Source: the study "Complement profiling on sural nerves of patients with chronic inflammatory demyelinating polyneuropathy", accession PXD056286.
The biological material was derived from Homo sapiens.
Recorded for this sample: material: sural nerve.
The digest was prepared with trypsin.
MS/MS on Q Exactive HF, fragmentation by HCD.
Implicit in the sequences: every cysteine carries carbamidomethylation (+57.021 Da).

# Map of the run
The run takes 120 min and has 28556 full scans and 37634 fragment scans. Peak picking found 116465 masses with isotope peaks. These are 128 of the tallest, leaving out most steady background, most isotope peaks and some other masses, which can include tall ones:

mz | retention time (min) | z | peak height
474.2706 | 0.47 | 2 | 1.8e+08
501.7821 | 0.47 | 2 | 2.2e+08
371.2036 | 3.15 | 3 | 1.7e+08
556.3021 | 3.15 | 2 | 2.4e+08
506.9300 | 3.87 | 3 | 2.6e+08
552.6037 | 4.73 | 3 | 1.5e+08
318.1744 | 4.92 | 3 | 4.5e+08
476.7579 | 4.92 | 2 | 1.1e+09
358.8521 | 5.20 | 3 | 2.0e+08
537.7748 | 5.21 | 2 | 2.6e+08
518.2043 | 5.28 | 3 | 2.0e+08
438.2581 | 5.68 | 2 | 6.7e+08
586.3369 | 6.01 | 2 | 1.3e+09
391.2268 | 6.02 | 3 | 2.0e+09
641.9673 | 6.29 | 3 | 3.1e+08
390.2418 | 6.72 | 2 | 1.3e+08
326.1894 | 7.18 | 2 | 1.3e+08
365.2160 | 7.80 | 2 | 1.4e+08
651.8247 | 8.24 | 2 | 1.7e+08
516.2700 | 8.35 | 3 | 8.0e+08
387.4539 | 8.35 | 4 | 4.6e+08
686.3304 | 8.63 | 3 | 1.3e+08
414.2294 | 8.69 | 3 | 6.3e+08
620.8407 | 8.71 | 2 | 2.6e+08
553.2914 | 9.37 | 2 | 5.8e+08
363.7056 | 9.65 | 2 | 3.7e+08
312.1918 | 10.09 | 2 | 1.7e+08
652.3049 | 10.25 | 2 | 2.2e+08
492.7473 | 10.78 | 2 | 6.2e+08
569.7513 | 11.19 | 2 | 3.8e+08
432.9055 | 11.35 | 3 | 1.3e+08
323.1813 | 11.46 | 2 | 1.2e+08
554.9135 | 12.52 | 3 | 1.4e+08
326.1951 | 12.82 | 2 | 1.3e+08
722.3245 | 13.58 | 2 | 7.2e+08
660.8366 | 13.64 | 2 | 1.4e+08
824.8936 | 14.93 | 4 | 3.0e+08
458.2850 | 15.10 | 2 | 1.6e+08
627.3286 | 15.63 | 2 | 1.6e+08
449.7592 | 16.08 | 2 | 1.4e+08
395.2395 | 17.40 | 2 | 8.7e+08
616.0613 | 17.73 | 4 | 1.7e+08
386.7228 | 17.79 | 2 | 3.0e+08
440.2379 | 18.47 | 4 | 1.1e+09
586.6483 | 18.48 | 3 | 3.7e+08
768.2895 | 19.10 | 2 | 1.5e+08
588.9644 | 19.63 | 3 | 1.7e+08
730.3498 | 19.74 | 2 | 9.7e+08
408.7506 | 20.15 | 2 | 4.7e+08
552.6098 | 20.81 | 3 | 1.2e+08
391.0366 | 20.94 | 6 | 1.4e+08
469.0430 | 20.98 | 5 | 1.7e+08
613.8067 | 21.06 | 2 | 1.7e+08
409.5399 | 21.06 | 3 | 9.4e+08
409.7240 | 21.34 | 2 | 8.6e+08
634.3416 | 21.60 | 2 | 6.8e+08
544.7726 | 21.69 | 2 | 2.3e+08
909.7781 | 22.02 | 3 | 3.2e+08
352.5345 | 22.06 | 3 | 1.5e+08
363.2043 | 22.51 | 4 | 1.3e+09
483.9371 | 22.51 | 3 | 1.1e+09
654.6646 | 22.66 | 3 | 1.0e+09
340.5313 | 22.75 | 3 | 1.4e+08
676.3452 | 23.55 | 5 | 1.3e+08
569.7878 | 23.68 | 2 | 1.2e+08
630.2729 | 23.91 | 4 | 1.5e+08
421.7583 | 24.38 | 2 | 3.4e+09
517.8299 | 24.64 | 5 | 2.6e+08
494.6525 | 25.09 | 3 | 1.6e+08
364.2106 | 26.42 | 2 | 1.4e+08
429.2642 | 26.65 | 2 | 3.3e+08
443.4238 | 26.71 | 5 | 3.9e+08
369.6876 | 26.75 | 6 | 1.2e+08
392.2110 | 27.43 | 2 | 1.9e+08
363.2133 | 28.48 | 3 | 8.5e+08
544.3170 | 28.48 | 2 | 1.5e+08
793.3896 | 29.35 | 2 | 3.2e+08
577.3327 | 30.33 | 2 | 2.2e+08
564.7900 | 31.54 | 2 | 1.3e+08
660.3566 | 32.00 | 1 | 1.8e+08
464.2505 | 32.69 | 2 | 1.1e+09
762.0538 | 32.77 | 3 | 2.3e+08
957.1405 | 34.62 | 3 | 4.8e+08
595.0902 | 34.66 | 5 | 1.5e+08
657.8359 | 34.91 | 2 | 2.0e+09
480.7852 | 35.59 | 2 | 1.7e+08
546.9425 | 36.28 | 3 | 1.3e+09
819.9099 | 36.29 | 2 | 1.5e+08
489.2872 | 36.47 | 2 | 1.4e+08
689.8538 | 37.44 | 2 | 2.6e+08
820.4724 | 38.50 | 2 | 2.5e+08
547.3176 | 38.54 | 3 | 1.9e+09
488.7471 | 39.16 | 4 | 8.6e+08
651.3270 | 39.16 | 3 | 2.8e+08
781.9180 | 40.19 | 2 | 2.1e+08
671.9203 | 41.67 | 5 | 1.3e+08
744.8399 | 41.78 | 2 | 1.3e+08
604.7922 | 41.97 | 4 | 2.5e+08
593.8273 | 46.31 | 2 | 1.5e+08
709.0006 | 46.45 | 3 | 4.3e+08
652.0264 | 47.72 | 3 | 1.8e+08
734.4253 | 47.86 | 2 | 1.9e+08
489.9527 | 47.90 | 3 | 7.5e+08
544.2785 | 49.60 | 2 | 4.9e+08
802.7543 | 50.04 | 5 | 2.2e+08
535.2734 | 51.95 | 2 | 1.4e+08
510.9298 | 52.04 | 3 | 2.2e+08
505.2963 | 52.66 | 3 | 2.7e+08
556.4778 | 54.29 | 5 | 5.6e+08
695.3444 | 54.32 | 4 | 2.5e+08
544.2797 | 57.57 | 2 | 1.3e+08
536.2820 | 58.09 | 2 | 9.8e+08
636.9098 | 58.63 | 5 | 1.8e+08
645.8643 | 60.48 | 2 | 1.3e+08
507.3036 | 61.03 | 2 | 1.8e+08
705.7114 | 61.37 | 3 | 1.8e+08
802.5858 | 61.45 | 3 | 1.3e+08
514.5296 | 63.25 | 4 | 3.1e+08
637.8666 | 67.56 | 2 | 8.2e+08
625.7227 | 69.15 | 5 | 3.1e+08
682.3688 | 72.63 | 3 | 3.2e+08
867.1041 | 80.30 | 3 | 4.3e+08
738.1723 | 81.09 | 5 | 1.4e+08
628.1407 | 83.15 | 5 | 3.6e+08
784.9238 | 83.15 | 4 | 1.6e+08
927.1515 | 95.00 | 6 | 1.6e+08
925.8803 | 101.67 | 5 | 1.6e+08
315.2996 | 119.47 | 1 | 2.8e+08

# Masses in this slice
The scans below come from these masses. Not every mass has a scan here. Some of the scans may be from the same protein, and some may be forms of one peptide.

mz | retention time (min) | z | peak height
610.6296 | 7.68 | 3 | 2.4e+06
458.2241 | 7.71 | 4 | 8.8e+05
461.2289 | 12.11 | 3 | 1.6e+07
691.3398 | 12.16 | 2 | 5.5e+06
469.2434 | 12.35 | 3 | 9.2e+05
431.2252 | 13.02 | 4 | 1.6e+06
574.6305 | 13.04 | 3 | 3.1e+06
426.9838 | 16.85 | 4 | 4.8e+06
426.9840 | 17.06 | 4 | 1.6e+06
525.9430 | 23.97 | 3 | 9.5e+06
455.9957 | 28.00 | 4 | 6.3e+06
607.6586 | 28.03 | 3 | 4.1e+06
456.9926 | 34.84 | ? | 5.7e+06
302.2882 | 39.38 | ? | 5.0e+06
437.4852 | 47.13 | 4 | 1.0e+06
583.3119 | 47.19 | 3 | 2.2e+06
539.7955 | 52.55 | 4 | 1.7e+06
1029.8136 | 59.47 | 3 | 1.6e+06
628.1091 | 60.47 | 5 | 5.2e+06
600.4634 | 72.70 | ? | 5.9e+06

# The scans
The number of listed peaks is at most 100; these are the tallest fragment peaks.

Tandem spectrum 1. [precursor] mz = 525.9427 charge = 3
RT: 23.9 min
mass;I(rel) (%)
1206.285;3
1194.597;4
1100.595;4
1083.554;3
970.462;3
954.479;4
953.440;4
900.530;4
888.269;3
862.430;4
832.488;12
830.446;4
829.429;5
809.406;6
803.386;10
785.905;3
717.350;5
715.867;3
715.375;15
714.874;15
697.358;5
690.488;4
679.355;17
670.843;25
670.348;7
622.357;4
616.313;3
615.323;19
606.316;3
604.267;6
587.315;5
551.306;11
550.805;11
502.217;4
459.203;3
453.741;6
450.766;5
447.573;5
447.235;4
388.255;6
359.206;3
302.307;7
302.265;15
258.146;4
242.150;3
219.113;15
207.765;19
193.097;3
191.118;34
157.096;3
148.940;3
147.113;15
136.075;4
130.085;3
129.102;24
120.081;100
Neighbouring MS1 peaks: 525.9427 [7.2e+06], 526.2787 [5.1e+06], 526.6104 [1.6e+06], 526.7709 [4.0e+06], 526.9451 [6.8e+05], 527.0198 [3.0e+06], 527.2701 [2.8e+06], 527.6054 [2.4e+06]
Matched peaks:
120.081 → imm(F)
129.102 → y1-H2O
130.085 → y1-NH3
147.113 → y1
191.118 → a2
219.113 → b2
242.150 → LQ internal
258.146 → y2-NH3
388.255 → y3
450.766 → y8²⁺
550.805 → y10²⁺
551.306 → y10²⁺ iso1
606.316 → y11-H2O²⁺
615.323 → y11²⁺
670.348 → y12-H2O²⁺
670.843 → y12-NH3²⁺
679.355 → y12²⁺
714.874 → y13²⁺
715.375 → y13²⁺ iso1
900.530 → y8
1100.595 → y10
Possible identities:
  FAQEAEAARVDLQK | high
Protein: Neurofilament heavy polypeptide (NEFH, P12036)

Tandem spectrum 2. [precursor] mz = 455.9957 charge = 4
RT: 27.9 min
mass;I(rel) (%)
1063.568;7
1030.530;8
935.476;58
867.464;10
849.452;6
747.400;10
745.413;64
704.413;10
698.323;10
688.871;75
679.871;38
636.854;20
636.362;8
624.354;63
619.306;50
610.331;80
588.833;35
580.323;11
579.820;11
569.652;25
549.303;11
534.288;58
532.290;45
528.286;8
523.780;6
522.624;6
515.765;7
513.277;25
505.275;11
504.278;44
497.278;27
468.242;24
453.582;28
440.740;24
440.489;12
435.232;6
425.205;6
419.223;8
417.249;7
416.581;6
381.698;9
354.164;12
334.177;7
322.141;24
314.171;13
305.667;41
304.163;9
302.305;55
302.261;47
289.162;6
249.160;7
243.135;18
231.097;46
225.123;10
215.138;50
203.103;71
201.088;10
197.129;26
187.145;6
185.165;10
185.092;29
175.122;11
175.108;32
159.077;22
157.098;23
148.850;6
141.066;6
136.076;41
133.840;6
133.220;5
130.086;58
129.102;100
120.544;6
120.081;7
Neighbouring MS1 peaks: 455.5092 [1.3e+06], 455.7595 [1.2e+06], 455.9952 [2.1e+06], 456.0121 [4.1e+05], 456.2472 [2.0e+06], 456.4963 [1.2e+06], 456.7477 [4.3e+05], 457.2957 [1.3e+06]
Matched peaks:
175.108 → a2
175.122 → y1
185.092 → b2-H2O
201.088 → EA internal
203.103 → b2
215.138 → EL-CO internal
225.123 → EL-H2O internal
231.097 → TE internal
243.135 → EL internal
304.163 → y2
314.171 → LEA internal
417.249 → y3
435.232 → b8-NH3²⁺
468.242 → y8²⁺
497.278 → y13³⁺
504.278 → y4
523.780 → y9-NH3²⁺
532.290 → y9²⁺
579.820 → y10-H2O²⁺
580.323 → y10-NH3²⁺
588.833 → y10²⁺
619.306 → y5
624.354 → y11²⁺
679.871 → y12-H2O²⁺
688.871 → y12²⁺
745.413 → y13²⁺
747.400 → y6
935.476 → y8
1063.568 → y9
Possible identities:
  TTELEALKSTKDSLER | high
Protein: Neurofilament heavy polypeptide (NEFH, P12036)

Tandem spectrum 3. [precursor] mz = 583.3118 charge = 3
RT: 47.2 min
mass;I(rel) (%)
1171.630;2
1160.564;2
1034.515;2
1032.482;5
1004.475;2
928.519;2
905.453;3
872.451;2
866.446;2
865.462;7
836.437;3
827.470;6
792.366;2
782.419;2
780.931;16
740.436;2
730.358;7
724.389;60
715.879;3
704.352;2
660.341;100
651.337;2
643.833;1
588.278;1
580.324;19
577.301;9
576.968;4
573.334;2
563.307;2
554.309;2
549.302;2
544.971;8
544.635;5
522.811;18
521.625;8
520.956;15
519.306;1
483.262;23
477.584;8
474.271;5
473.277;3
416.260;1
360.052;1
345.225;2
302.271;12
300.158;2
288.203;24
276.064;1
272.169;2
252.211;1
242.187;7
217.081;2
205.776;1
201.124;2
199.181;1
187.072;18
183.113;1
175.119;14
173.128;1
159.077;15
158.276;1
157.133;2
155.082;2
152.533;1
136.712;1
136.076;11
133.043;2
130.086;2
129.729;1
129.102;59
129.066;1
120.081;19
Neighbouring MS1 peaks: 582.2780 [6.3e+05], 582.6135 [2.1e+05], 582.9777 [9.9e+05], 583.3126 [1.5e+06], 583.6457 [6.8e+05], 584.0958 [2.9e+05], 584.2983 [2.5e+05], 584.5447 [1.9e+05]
Matched peaks:
133.043 → imm(C(cam))
159.077 → a2
173.128 → VT-CO internal
175.119 → y1
183.113 → VT-H2O internal
187.072 → b2
201.124 → VT internal
242.187 → LK internal
276.064 → CD internal
288.203 → y2
300.158 → b3
473.277 → y8²⁺
483.262 → y12³⁺
520.956 → y13³⁺
522.811 → y9²⁺
544.635 → y14³⁺
544.971 → y14³⁺ iso1
576.968 → precursor-H2O³⁺
577.301 → precursor-NH3³⁺
580.324 → y10²⁺
588.278 → b5
651.337 → y11-H2O²⁺
660.341 → y11²⁺
715.879 → y12-NH3²⁺
724.389 → y12²⁺
730.358 → b13²⁺
740.436 → y6-NH3
780.931 → y13²⁺
827.470 → y7-NH3
928.519 → y8-NH3
Possible identities:
  DALKCDVTSALREIR as its M+1 isotope | high
Protein: Neurofilament heavy polypeptide (NEFH, P12036)

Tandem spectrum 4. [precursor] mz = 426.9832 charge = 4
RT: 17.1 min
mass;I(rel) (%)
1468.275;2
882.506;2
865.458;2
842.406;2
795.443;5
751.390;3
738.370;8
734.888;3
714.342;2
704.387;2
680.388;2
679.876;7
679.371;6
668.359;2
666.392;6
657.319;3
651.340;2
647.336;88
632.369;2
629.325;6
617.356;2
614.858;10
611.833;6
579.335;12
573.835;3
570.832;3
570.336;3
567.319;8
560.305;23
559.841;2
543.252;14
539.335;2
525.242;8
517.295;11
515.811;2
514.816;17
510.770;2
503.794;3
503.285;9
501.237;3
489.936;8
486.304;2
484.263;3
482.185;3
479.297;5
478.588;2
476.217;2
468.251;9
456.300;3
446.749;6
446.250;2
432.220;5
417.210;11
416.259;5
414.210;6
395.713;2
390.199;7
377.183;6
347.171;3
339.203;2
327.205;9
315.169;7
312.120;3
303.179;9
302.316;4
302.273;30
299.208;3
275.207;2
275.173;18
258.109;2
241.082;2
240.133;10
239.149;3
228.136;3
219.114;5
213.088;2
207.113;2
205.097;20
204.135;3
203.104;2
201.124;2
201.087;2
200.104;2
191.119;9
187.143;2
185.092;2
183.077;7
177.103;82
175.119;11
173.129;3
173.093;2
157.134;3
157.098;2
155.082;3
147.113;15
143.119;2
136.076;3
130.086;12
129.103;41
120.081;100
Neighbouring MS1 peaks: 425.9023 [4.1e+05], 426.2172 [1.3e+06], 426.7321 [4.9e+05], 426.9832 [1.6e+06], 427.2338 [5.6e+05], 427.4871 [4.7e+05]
Matched peaks:
120.081 → imm(F)
129.103 → y1-H2O
130.086 → y1-NH3
147.113 → y1
191.119 → a2
219.114 → b2
275.207 → y2
347.171 → b3
476.217 → b4
479.297 → y8²⁺
514.816 → y9²⁺
570.336 → y10-H2O²⁺
570.832 → y10-NH3²⁺
579.335 → y10²⁺
614.858 → y11²⁺
651.340 → b12²⁺
679.371 → y12²⁺
679.876 → y12²⁺ iso1
734.888 → y13-NH3²⁺
Possible identities:
  FAQEAEAARVDLQKK as its M+1 isotope | high
Protein: Neurofilament heavy polypeptide (NEFH, P12036)

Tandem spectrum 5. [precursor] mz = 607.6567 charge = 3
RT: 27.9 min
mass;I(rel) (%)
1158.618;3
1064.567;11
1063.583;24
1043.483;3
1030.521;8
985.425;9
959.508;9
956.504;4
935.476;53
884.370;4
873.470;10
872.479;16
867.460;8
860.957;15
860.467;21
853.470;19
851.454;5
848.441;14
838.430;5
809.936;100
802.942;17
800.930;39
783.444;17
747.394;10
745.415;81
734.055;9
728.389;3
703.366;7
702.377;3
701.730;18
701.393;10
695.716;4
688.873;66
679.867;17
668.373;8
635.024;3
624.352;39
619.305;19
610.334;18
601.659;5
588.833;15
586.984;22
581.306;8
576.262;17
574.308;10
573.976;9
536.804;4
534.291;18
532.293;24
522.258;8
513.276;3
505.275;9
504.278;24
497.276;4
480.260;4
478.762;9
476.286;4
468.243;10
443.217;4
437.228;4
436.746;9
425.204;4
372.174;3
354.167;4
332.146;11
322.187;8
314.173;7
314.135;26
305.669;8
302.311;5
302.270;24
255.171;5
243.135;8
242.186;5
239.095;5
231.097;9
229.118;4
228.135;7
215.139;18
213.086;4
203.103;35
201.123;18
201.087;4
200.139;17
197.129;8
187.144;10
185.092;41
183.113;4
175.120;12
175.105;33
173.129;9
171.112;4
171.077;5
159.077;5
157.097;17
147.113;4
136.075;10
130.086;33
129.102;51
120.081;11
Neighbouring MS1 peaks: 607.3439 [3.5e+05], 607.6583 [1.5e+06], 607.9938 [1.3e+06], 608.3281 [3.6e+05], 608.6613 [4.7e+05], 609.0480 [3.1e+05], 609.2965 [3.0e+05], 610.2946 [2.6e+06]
The same neutral mass as scan 2, at another charge and at about the same time. Shared peaks include that scan's y8²⁺, y9, y9²⁺, y10²⁺, y11²⁺, y12²⁺, y13²⁺ and y13³⁺.
Matched peaks:
173.129 → SL-CO internal
175.105 → a2
175.120 → y1
183.113 → SL-H2O internal
185.092 → b2-H2O
201.087 → EA internal
201.123 → SL internal
203.103 → b2
213.086 → TE-H2O internal
215.139 → EL-CO internal
231.097 → TE internal
242.186 → LK internal
243.135 → EL internal
314.135 → b3-H2O
314.173 → LEA internal
332.146 → b3
443.217 → ELEA internal
468.243 → y8²⁺
497.276 → y13³⁺
504.278 → y4
532.293 → y9²⁺
573.976 → y15³⁺
574.308 → y15³⁺ iso1
588.833 → y10²⁺
601.659 → precursor-H2O³⁺
619.305 → y5
624.352 → y11²⁺
679.867 → y12-H2O²⁺
688.873 → y12²⁺
745.415 → y13²⁺
747.394 → y6
800.930 → y14-H2O²⁺
809.936 → y14²⁺
848.441 → y7
851.454 → y15-H2O²⁺
860.467 → y15²⁺
935.476 → y8
1063.583 → y9
Possible identities:
  TTELEALKSTKDSLER | high
Protein: Neurofilament heavy polypeptide (NEFH, P12036)

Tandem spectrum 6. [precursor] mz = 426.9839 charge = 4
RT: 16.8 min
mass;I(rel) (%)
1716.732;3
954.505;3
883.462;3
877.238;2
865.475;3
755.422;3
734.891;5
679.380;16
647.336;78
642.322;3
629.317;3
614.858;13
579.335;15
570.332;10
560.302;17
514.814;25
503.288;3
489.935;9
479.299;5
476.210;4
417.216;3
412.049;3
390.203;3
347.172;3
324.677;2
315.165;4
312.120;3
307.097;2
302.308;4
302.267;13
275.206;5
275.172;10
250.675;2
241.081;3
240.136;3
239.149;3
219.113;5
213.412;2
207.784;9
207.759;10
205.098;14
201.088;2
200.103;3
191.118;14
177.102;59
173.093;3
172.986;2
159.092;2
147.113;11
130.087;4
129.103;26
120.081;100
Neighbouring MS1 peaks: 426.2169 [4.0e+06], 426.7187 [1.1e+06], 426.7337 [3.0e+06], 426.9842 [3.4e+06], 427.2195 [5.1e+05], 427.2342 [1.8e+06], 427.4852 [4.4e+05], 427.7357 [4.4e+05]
Matched peaks:
120.081 → imm(F)
129.103 → y1-H2O
130.087 → y1-NH3
147.113 → y1
173.093 → EA-CO internal
191.118 → a2
200.103 → AQ internal
201.088 → EA internal
219.113 → b2
275.206 → y2
347.172 → b3
476.210 → b4
479.299 → y8²⁺
514.814 → y9²⁺
570.332 → y10-H2O²⁺
579.335 → y10²⁺
614.858 → y11²⁺
642.322 → b12-H2O²⁺
679.380 → y12²⁺
734.891 → y13-NH3²⁺
Possible identities:
  FAQEAEAARVDLQKK as its M+1 isotope | high
Protein: Neurofilament heavy polypeptide (NEFH, P12036)

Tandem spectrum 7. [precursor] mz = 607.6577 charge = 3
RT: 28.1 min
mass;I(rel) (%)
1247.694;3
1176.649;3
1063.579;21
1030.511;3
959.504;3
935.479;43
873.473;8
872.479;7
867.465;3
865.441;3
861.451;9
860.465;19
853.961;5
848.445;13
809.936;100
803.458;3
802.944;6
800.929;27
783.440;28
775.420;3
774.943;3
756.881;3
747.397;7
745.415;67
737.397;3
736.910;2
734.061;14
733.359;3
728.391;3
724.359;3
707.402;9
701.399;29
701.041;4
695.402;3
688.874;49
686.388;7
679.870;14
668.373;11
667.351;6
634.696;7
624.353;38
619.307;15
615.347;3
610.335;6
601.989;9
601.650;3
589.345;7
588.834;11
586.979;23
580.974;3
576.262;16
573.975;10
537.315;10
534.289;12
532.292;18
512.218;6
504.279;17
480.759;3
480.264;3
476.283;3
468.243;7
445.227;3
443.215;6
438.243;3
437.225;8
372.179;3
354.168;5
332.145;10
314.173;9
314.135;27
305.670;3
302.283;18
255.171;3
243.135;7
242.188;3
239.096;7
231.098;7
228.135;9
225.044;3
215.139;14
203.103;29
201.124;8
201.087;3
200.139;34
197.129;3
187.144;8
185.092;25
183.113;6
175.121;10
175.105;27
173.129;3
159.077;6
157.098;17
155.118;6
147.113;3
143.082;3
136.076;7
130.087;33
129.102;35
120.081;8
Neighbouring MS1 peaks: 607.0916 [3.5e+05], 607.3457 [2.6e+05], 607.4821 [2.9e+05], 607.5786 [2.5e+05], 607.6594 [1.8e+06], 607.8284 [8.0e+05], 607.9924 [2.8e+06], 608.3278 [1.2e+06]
Same neutral mass as scan 2, at another charge and at about the same time. Recurring here: that scan's y8, y8²⁺, y9, y9²⁺, y10²⁺, y11²⁺, y12²⁺ and y13²⁺.
Matched peaks:
173.129 → SL-CO internal
175.105 → a2
175.121 → y1
183.113 → SL-H2O internal
185.092 → b2-H2O
201.087 → EA internal
201.124 → SL internal
203.103 → b2
215.139 → EL-CO internal
231.098 → TE internal
242.188 → LK internal
243.135 → EL internal
314.135 → b3-H2O
314.173 → LEA internal
332.145 → b3
354.168 → ELE-H2O internal
372.179 → ELE internal
443.215 → ELEA internal
445.227 → b4
468.243 → y8²⁺
504.279 → y4
532.292 → y9²⁺
573.975 → y15³⁺
588.834 → y10²⁺
601.650 → precursor-H2O³⁺
601.989 → precursor-NH3³⁺
615.347 → y11-H2O²⁺
619.307 → y5
624.353 → y11²⁺
679.870 → y12-H2O²⁺
688.874 → y12²⁺
736.910 → y13-NH3²⁺
745.415 → y13²⁺
747.397 → y6
800.929 → y14-H2O²⁺
809.936 → y14²⁺
848.445 → y7
860.465 → y15²⁺
935.479 → y8
1063.579 → y9
1176.649 → y10
1247.694 → y11
Possible identities:
  TTELEALKSTKDSLER | high
Protein: Neurofilament heavy polypeptide (NEFH, P12036)

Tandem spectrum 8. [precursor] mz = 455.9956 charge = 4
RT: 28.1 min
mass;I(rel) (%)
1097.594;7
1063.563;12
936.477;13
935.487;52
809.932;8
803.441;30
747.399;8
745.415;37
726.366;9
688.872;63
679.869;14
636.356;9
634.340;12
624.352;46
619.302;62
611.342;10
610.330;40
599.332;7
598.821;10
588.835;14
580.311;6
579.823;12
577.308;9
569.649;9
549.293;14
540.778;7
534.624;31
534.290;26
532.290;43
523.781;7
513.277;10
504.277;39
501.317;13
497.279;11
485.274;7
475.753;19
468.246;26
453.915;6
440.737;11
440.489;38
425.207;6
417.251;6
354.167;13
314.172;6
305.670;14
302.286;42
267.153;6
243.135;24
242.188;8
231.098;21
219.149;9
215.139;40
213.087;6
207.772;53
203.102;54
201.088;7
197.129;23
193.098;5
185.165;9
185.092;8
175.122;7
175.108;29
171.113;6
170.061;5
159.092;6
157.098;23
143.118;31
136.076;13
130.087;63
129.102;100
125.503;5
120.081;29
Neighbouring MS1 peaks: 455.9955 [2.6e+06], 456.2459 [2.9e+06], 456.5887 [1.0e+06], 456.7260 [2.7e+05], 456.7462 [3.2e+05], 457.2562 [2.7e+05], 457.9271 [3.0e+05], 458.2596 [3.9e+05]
The same precursor as scan 2 and at about the same time. Recurring here: that scan's y8²⁺, y9, y9²⁺, y10²⁺, y11²⁺, y12²⁺, y13²⁺ and y13³⁺.
Matched peaks:
175.108 → a2
175.122 → y1
185.092 → b2-H2O
203.102 → b2
314.172 → LEA internal
417.251 → y3
468.246 → y8²⁺
497.279 → y13³⁺
504.277 → y4
523.781 → y9-NH3²⁺
532.290 → y9²⁺
579.823 → y10-H2O²⁺
580.311 → y10-NH3²⁺
588.835 → y10²⁺
619.302 → y5
624.352 → y11²⁺
679.869 → y12-H2O²⁺
688.872 → y12²⁺
745.415 → y13²⁺
747.399 → y6
809.932 → y14²⁺
935.487 → y8
1063.563 → y9
Possible identities:
  TTELEALKSTKDSLER | high
Protein: Neurofilament heavy polypeptide (NEFH, P12036)

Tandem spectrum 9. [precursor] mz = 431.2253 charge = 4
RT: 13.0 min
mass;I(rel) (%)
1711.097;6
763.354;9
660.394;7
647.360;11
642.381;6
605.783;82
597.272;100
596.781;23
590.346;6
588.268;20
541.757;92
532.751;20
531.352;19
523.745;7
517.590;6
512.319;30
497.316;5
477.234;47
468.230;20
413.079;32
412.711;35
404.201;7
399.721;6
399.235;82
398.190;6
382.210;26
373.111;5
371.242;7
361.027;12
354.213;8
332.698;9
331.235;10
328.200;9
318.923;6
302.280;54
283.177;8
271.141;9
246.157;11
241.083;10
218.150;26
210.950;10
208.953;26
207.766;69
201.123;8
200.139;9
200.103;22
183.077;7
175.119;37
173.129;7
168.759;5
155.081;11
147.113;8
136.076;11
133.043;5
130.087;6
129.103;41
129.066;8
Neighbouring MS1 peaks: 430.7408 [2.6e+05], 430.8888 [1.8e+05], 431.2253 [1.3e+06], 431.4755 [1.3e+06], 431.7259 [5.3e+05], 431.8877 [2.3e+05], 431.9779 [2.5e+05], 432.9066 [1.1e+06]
Matched peaks:
133.043 → imm(C(cam))
136.076 → imm(Y)
175.119 → y1
200.103 → AQ internal
200.139 → b2
271.141 → AQA internal
328.200 → b3
332.698 → y5²⁺
371.242 → a4
382.210 → b4-NH3
399.235 → b4
412.711 → y6²⁺
468.230 → y7-H2O²⁺
477.234 → y7²⁺
512.319 → b5
532.751 → y8-H2O²⁺
541.757 → y8²⁺
590.346 → y4-NH3
596.781 → y9-H2O²⁺
597.272 → y9-NH3²⁺
605.783 → y9²⁺
647.360 → y5-NH3
Possible identities:
  KAQALQEECGYLRR | high
Protein: Neurofilament heavy polypeptide (NEFH, P12036)

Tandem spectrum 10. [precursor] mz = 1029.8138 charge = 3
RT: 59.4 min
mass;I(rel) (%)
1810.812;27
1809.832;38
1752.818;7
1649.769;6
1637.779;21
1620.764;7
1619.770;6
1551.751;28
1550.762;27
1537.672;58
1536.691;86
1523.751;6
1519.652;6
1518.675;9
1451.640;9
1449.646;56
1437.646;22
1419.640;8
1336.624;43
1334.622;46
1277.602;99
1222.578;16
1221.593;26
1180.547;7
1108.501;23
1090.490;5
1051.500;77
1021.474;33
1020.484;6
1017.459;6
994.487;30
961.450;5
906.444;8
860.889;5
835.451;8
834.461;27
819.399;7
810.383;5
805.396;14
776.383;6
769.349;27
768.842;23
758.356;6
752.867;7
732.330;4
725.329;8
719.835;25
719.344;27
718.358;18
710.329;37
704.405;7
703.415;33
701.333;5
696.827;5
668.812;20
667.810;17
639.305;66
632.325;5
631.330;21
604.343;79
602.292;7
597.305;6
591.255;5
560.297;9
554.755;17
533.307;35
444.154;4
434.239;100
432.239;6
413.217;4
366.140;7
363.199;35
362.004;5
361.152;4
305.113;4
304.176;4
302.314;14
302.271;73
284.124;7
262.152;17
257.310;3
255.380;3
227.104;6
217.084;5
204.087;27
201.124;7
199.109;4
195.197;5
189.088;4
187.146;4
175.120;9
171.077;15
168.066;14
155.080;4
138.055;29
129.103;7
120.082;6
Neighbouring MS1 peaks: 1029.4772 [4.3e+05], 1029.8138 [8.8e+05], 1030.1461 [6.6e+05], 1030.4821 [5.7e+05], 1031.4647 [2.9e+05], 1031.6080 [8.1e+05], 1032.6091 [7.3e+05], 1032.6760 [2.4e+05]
Matched peaks:
120.082 → imm(F)
155.080 → GP internal
171.077 → ST-H2O internal
175.120 → y1
189.088 → ST internal
199.109 → PE-CO internal
201.124 → SL internal
217.084 → TD internal
227.104 → PE internal
262.152 → y2
284.124 → GPE internal
304.176 → b2
363.199 → y3
432.239 → b4
434.239 → y4
444.154 → PEGC internal
533.307 → y5
554.755 → b12²⁺
560.297 → b6
602.292 → b13-H2O²⁺
604.343 → y6
631.330 → b7
639.305 → y12²⁺
667.810 → y13²⁺
668.812 → b14²⁺
701.333 → b8-NH3
703.415 → y7
710.329 → b15-H2O²⁺
718.358 → b8
719.344 → b15²⁺
725.329 → y14²⁺
768.842 → y15²⁺
769.349 → y15²⁺ iso1
805.396 → b9
810.383 → b17-H2O²⁺
819.399 → b17²⁺
834.461 → y8
906.444 → b10
994.487 → y9
1021.474 → b11
1051.500 → y10
1090.490 → b12-H2O
1108.501 → b12
1180.547 → y11
1221.593 → b13
1277.602 → y12
1334.622 → y13
1336.624 → b14
1419.640 → b15-H2O
1437.646 → b15
1449.646 → y14
1518.675 → y15-H2O
1519.652 → y15-NH3
1536.691 → y15
1550.762 → b16
1619.770 → b17-H2O
1620.764 → b17-NH3
1637.779 → b17
1649.769 → y16
1752.818 → b18
1809.832 → b19
Possible identities:
  FRGAGAASSTDSLDTLSN(deam)GPEGCMVAVATSR as its M+1 isotope | fairly high
Protein: Neurofilament heavy polypeptide (NEFH, P12036)

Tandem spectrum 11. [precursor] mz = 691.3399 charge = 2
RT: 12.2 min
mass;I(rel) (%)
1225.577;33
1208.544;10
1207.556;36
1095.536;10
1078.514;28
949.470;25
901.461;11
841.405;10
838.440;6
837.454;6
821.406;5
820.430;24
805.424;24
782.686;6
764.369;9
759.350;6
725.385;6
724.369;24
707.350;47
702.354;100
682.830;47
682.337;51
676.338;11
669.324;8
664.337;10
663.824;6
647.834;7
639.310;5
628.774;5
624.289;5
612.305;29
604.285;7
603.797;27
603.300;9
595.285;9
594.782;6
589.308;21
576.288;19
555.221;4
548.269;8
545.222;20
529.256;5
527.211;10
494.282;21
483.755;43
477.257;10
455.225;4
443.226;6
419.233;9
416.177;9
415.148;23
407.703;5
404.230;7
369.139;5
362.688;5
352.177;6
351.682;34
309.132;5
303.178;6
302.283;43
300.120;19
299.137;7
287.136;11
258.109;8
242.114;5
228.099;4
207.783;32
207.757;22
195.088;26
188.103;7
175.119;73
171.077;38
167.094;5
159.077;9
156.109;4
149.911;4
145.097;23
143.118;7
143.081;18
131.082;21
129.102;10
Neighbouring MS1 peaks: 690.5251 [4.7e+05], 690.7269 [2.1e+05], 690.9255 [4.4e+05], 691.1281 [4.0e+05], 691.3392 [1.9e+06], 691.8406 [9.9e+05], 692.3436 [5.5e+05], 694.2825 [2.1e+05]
Matched peaks:
131.082 → a2
159.077 → b2
175.119 → y1
258.109 → QE internal
287.136 → b3
362.688 → y5²⁺
416.177 → b4
419.233 → y6²⁺
477.257 → y3-NH3
483.755 → y7²⁺
494.282 → y3
527.211 → b5-H2O
545.222 → b5
548.269 → y8²⁺
595.285 → b10-H2O²⁺
603.300 → y9-H2O²⁺
603.797 → y9-NH3²⁺
604.285 → b10²⁺
612.305 → y9²⁺
639.310 → y10-NH3²⁺
647.834 → y10²⁺
682.337 → precursor-H2O²⁺
682.830 → precursor-NH3²⁺
707.350 → y5-NH3
724.369 → y5
759.350 → b7
820.430 → y6-NH3
837.454 → y6
949.470 → y7-NH3
1078.514 → y8-NH3
1095.536 → y8
1207.556 → b10
Possible identities:
  SAQEEITEYRR | high
Protein: Neurofilament heavy polypeptide (NEFH, P12036)

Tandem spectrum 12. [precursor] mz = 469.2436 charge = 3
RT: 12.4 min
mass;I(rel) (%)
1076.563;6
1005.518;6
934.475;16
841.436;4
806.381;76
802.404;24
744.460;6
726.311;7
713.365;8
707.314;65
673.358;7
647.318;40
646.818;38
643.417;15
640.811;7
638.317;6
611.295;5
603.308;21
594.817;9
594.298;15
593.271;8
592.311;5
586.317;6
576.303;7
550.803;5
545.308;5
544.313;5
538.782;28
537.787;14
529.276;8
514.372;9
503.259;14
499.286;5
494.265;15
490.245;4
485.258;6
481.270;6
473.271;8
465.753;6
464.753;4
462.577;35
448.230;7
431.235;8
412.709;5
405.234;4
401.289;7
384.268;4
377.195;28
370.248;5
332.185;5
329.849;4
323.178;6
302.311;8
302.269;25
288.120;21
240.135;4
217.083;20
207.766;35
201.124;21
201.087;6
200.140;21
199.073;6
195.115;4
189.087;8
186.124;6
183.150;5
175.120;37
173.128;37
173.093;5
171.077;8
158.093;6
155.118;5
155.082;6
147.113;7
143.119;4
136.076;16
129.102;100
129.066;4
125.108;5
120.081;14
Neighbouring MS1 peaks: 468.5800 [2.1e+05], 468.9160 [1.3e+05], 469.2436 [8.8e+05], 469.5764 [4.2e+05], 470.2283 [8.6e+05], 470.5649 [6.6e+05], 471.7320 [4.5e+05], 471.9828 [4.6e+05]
Matched peaks:
158.093 → y1-NH3
173.128 → a2
175.120 → y1
201.124 → b2
288.120 → SEA internal
370.248 → AAKV internal
377.195 → y3
494.265 → y9-H2O²⁺
503.259 → y9²⁺
538.782 → y10²⁺
593.271 → y5
594.298 → y11-H2O²⁺
603.308 → y11²⁺
646.818 → y12²⁺
647.318 → y12²⁺ iso1
707.314 → y6
806.381 → y7
934.475 → y8
1005.518 → y9
1076.563 → y10
Possible identities:
  LSEAAKVNTDAMR | high
Protein: Neurofilament heavy polypeptide (NEFH, P12036)

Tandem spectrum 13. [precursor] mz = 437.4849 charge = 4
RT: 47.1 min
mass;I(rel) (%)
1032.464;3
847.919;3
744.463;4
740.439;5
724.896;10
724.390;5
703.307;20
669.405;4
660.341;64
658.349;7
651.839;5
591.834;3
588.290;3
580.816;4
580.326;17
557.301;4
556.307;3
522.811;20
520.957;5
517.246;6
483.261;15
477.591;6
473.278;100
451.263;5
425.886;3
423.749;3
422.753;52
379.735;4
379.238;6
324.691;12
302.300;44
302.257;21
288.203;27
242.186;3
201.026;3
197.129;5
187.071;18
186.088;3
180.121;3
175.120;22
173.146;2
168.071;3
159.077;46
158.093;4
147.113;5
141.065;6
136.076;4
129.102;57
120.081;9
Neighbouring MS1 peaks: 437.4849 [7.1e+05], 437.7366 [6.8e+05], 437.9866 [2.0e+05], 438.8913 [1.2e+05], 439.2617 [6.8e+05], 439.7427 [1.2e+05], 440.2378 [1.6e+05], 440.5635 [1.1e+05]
Matched peaks:
158.093 → y1-NH3
159.077 → a2
175.120 → y1
187.071 → b2
242.186 → LK internal
288.203 → y2
379.238 → y6²⁺
422.753 → y7²⁺
473.278 → y8²⁺
483.261 → y12³⁺
517.246 → LKCD internal
520.957 → y13³⁺
522.811 → y9²⁺
580.326 → y10²⁺
660.341 → y11²⁺
669.405 → y5-NH3
703.307 → b6
724.390 → y12²⁺
740.439 → y6-NH3
Possible identities:
  DALKCDVTSALREIR | high
Protein: Neurofilament heavy polypeptide (NEFH, P12036)

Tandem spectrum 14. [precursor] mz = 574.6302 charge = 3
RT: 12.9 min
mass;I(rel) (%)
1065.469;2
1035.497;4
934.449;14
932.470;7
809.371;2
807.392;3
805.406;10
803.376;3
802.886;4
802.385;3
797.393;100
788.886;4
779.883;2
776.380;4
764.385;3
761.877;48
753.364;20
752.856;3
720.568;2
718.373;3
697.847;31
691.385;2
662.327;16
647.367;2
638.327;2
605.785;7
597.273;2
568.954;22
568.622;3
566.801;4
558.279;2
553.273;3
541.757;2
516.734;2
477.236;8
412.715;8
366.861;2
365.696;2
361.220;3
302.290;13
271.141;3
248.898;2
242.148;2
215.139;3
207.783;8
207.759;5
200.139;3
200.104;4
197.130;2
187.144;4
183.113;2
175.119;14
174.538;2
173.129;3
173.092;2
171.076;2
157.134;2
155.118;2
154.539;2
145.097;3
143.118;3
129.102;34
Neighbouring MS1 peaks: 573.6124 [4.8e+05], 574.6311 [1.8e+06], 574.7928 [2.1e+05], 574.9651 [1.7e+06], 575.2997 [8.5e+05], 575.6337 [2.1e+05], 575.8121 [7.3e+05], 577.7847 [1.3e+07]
The same neutral mass as scan 9, at another charge and at about the same time. Recurring here: that scan's b2, y1, y6²⁺, y7²⁺, y8²⁺ and y9²⁺.
Matched peaks:
175.119 → y1
183.113 → b2-NH3
200.104 → AQ internal
200.139 → b2
242.148 → LQ internal
271.141 → AQA internal
412.715 → y6²⁺
477.236 → y7²⁺
541.757 → y8²⁺
568.622 → precursor-H2O³⁺
568.954 → precursor-NH3³⁺
597.273 → y9-NH3²⁺
605.785 → y9²⁺
647.367 → y5-NH3
662.327 → y10²⁺
697.847 → y11²⁺
753.364 → y12-NH3²⁺
761.877 → y12²⁺
788.886 → y13-NH3²⁺
797.393 → y13²⁺
807.392 → y6-NH3
Possible identities:
  KAQALQEECGYLRR | high
Protein: Neurofilament heavy polypeptide (NEFH, P12036)
Probable second peptide in the scan: ITESEEVVSR, charge 2, m/z 574.79; its peaks: b2 215.139, y3 361.220, y6 718.373, y7 805.406, y8 934.449, y9 1035.497

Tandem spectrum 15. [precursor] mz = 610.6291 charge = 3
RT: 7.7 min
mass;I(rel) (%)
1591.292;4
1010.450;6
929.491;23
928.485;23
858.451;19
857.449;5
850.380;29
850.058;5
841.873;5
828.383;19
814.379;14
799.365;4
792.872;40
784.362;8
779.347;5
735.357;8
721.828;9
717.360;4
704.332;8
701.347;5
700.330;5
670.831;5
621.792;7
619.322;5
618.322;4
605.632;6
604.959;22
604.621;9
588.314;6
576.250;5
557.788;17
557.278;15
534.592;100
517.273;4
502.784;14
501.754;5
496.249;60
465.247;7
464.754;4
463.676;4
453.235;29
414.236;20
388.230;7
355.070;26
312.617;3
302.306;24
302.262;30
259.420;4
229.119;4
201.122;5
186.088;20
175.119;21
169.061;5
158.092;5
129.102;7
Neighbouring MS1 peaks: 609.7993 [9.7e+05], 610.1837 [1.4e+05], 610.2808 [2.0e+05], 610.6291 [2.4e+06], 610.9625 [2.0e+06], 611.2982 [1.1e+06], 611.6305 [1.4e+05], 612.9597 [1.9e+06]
Matched peaks:
158.092 → y1-NH3
175.119 → y1
201.122 → a2
229.119 → b2
388.230 → y4
496.249 → y13³⁺
501.754 → y9²⁺
517.273 → y5
534.592 → y14³⁺
557.278 → b9²⁺
588.314 → y6
604.621 → precursor-H2O³⁺
604.959 → precursor-NH3³⁺
621.792 → b10²⁺
670.831 → y12-NH3²⁺
700.330 → b6
717.360 → y7
721.828 → b12²⁺
735.357 → y13-NH3²⁺
784.362 → b14-NH3²⁺
792.872 → b14²⁺
828.383 → b7
850.380 → y15-NH3²⁺
Possible identities:
  LDDEARQREEAEAAAR | high
Protein: Neurofilament heavy polypeptide (NEFH, P12036)

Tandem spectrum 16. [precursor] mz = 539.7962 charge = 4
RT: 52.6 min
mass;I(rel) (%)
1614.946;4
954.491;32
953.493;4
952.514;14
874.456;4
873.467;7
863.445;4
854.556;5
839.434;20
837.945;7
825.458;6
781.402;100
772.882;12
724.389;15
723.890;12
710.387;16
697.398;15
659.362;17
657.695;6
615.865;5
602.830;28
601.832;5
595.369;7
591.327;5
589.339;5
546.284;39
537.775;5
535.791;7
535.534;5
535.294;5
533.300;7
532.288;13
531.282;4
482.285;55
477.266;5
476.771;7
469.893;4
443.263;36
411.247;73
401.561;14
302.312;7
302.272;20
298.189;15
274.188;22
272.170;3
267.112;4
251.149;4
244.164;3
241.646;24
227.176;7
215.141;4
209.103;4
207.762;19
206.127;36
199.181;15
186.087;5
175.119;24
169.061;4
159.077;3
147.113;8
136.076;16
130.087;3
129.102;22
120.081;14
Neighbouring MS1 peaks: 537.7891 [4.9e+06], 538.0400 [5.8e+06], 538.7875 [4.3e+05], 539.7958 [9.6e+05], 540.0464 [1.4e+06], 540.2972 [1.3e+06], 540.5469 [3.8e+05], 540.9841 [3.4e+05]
Matched peaks:
169.061 → b2-NH3
175.119 → y1
186.087 → b2
199.181 → LL-CO internal
206.127 → y3²⁺
209.103 → AH internal
227.176 → LL internal
241.646 → y4²⁺
251.149 → HL internal
274.188 → y2
298.189 → y5²⁺
401.561 → y10³⁺
411.247 → y3
476.771 → y8²⁺
482.285 → y4
533.300 → y9²⁺
535.294 → precursor-H2O⁴⁺
535.534 → precursor-NH3⁴⁺
537.775 → b9-NH3²⁺
546.284 → b9²⁺
595.369 → y5
601.832 → y10²⁺
602.830 → b10²⁺
657.695 → y16³⁺
659.362 → b11²⁺
697.398 → b6
710.387 → y6
723.890 → b12²⁺
724.389 → b12²⁺ iso1
772.882 → b13-NH3²⁺
781.402 → b13²⁺
825.458 → b7
837.945 → b14²⁺
839.434 → y7
873.467 → b15²⁺
952.514 → y8
954.491 → b8
Possible identities:
  GQLRLEQEHLLEDIAHVR | high
Protein: Neurofilament heavy polypeptide (NEFH, P12036)

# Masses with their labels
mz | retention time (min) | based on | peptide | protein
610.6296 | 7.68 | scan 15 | LDDEARQREEAEAAAR | NEFH
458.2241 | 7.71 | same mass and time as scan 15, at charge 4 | LDDEARQREEAEAAAR | NEFH
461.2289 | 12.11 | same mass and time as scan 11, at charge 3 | SAQEEITEYRR | NEFH
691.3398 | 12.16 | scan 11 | SAQEEITEYRR | NEFH
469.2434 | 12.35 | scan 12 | LSEAAKVNTDAMR | NEFH
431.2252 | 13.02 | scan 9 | KAQALQEECGYLRR | NEFH
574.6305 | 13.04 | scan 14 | KAQALQEECGYLRR | NEFH
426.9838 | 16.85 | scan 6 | FAQEAEAARVDLQKK as its M+1 isotope | NEFH
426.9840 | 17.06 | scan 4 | FAQEAEAARVDLQKK as its M+1 isotope | NEFH
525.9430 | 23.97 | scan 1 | FAQEAEAARVDLQK | NEFH
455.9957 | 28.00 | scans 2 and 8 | TTELEALKSTKDSLER | NEFH
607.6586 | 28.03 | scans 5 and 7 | TTELEALKSTKDSLER | NEFH
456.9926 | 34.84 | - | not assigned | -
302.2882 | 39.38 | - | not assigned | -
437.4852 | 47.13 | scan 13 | DALKCDVTSALREIR | NEFH
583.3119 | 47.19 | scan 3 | DALKCDVTSALREIR as its M+1 isotope | NEFH
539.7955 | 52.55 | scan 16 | GQLRLEQEHLLEDIAHVR | NEFH
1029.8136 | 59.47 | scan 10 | FRGAGAASSTDSLDTLSN(deam)GPEGCMVAVATSR as its M+1 isotope | NEFH
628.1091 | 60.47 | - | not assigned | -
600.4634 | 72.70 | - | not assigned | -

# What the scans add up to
- Scans 1, 2, 3, 4, 5, 6, 7, 8, 9, 10, 11, 12, 13, 14, 15 and 16: 10 peptides of Neurofilament heavy polypeptide (NEFH, P12036). These scans cover residues 65-95, 165-182, 185-200, 205-232, 261-275, 300-323 and 329-344 of its 1020 residues.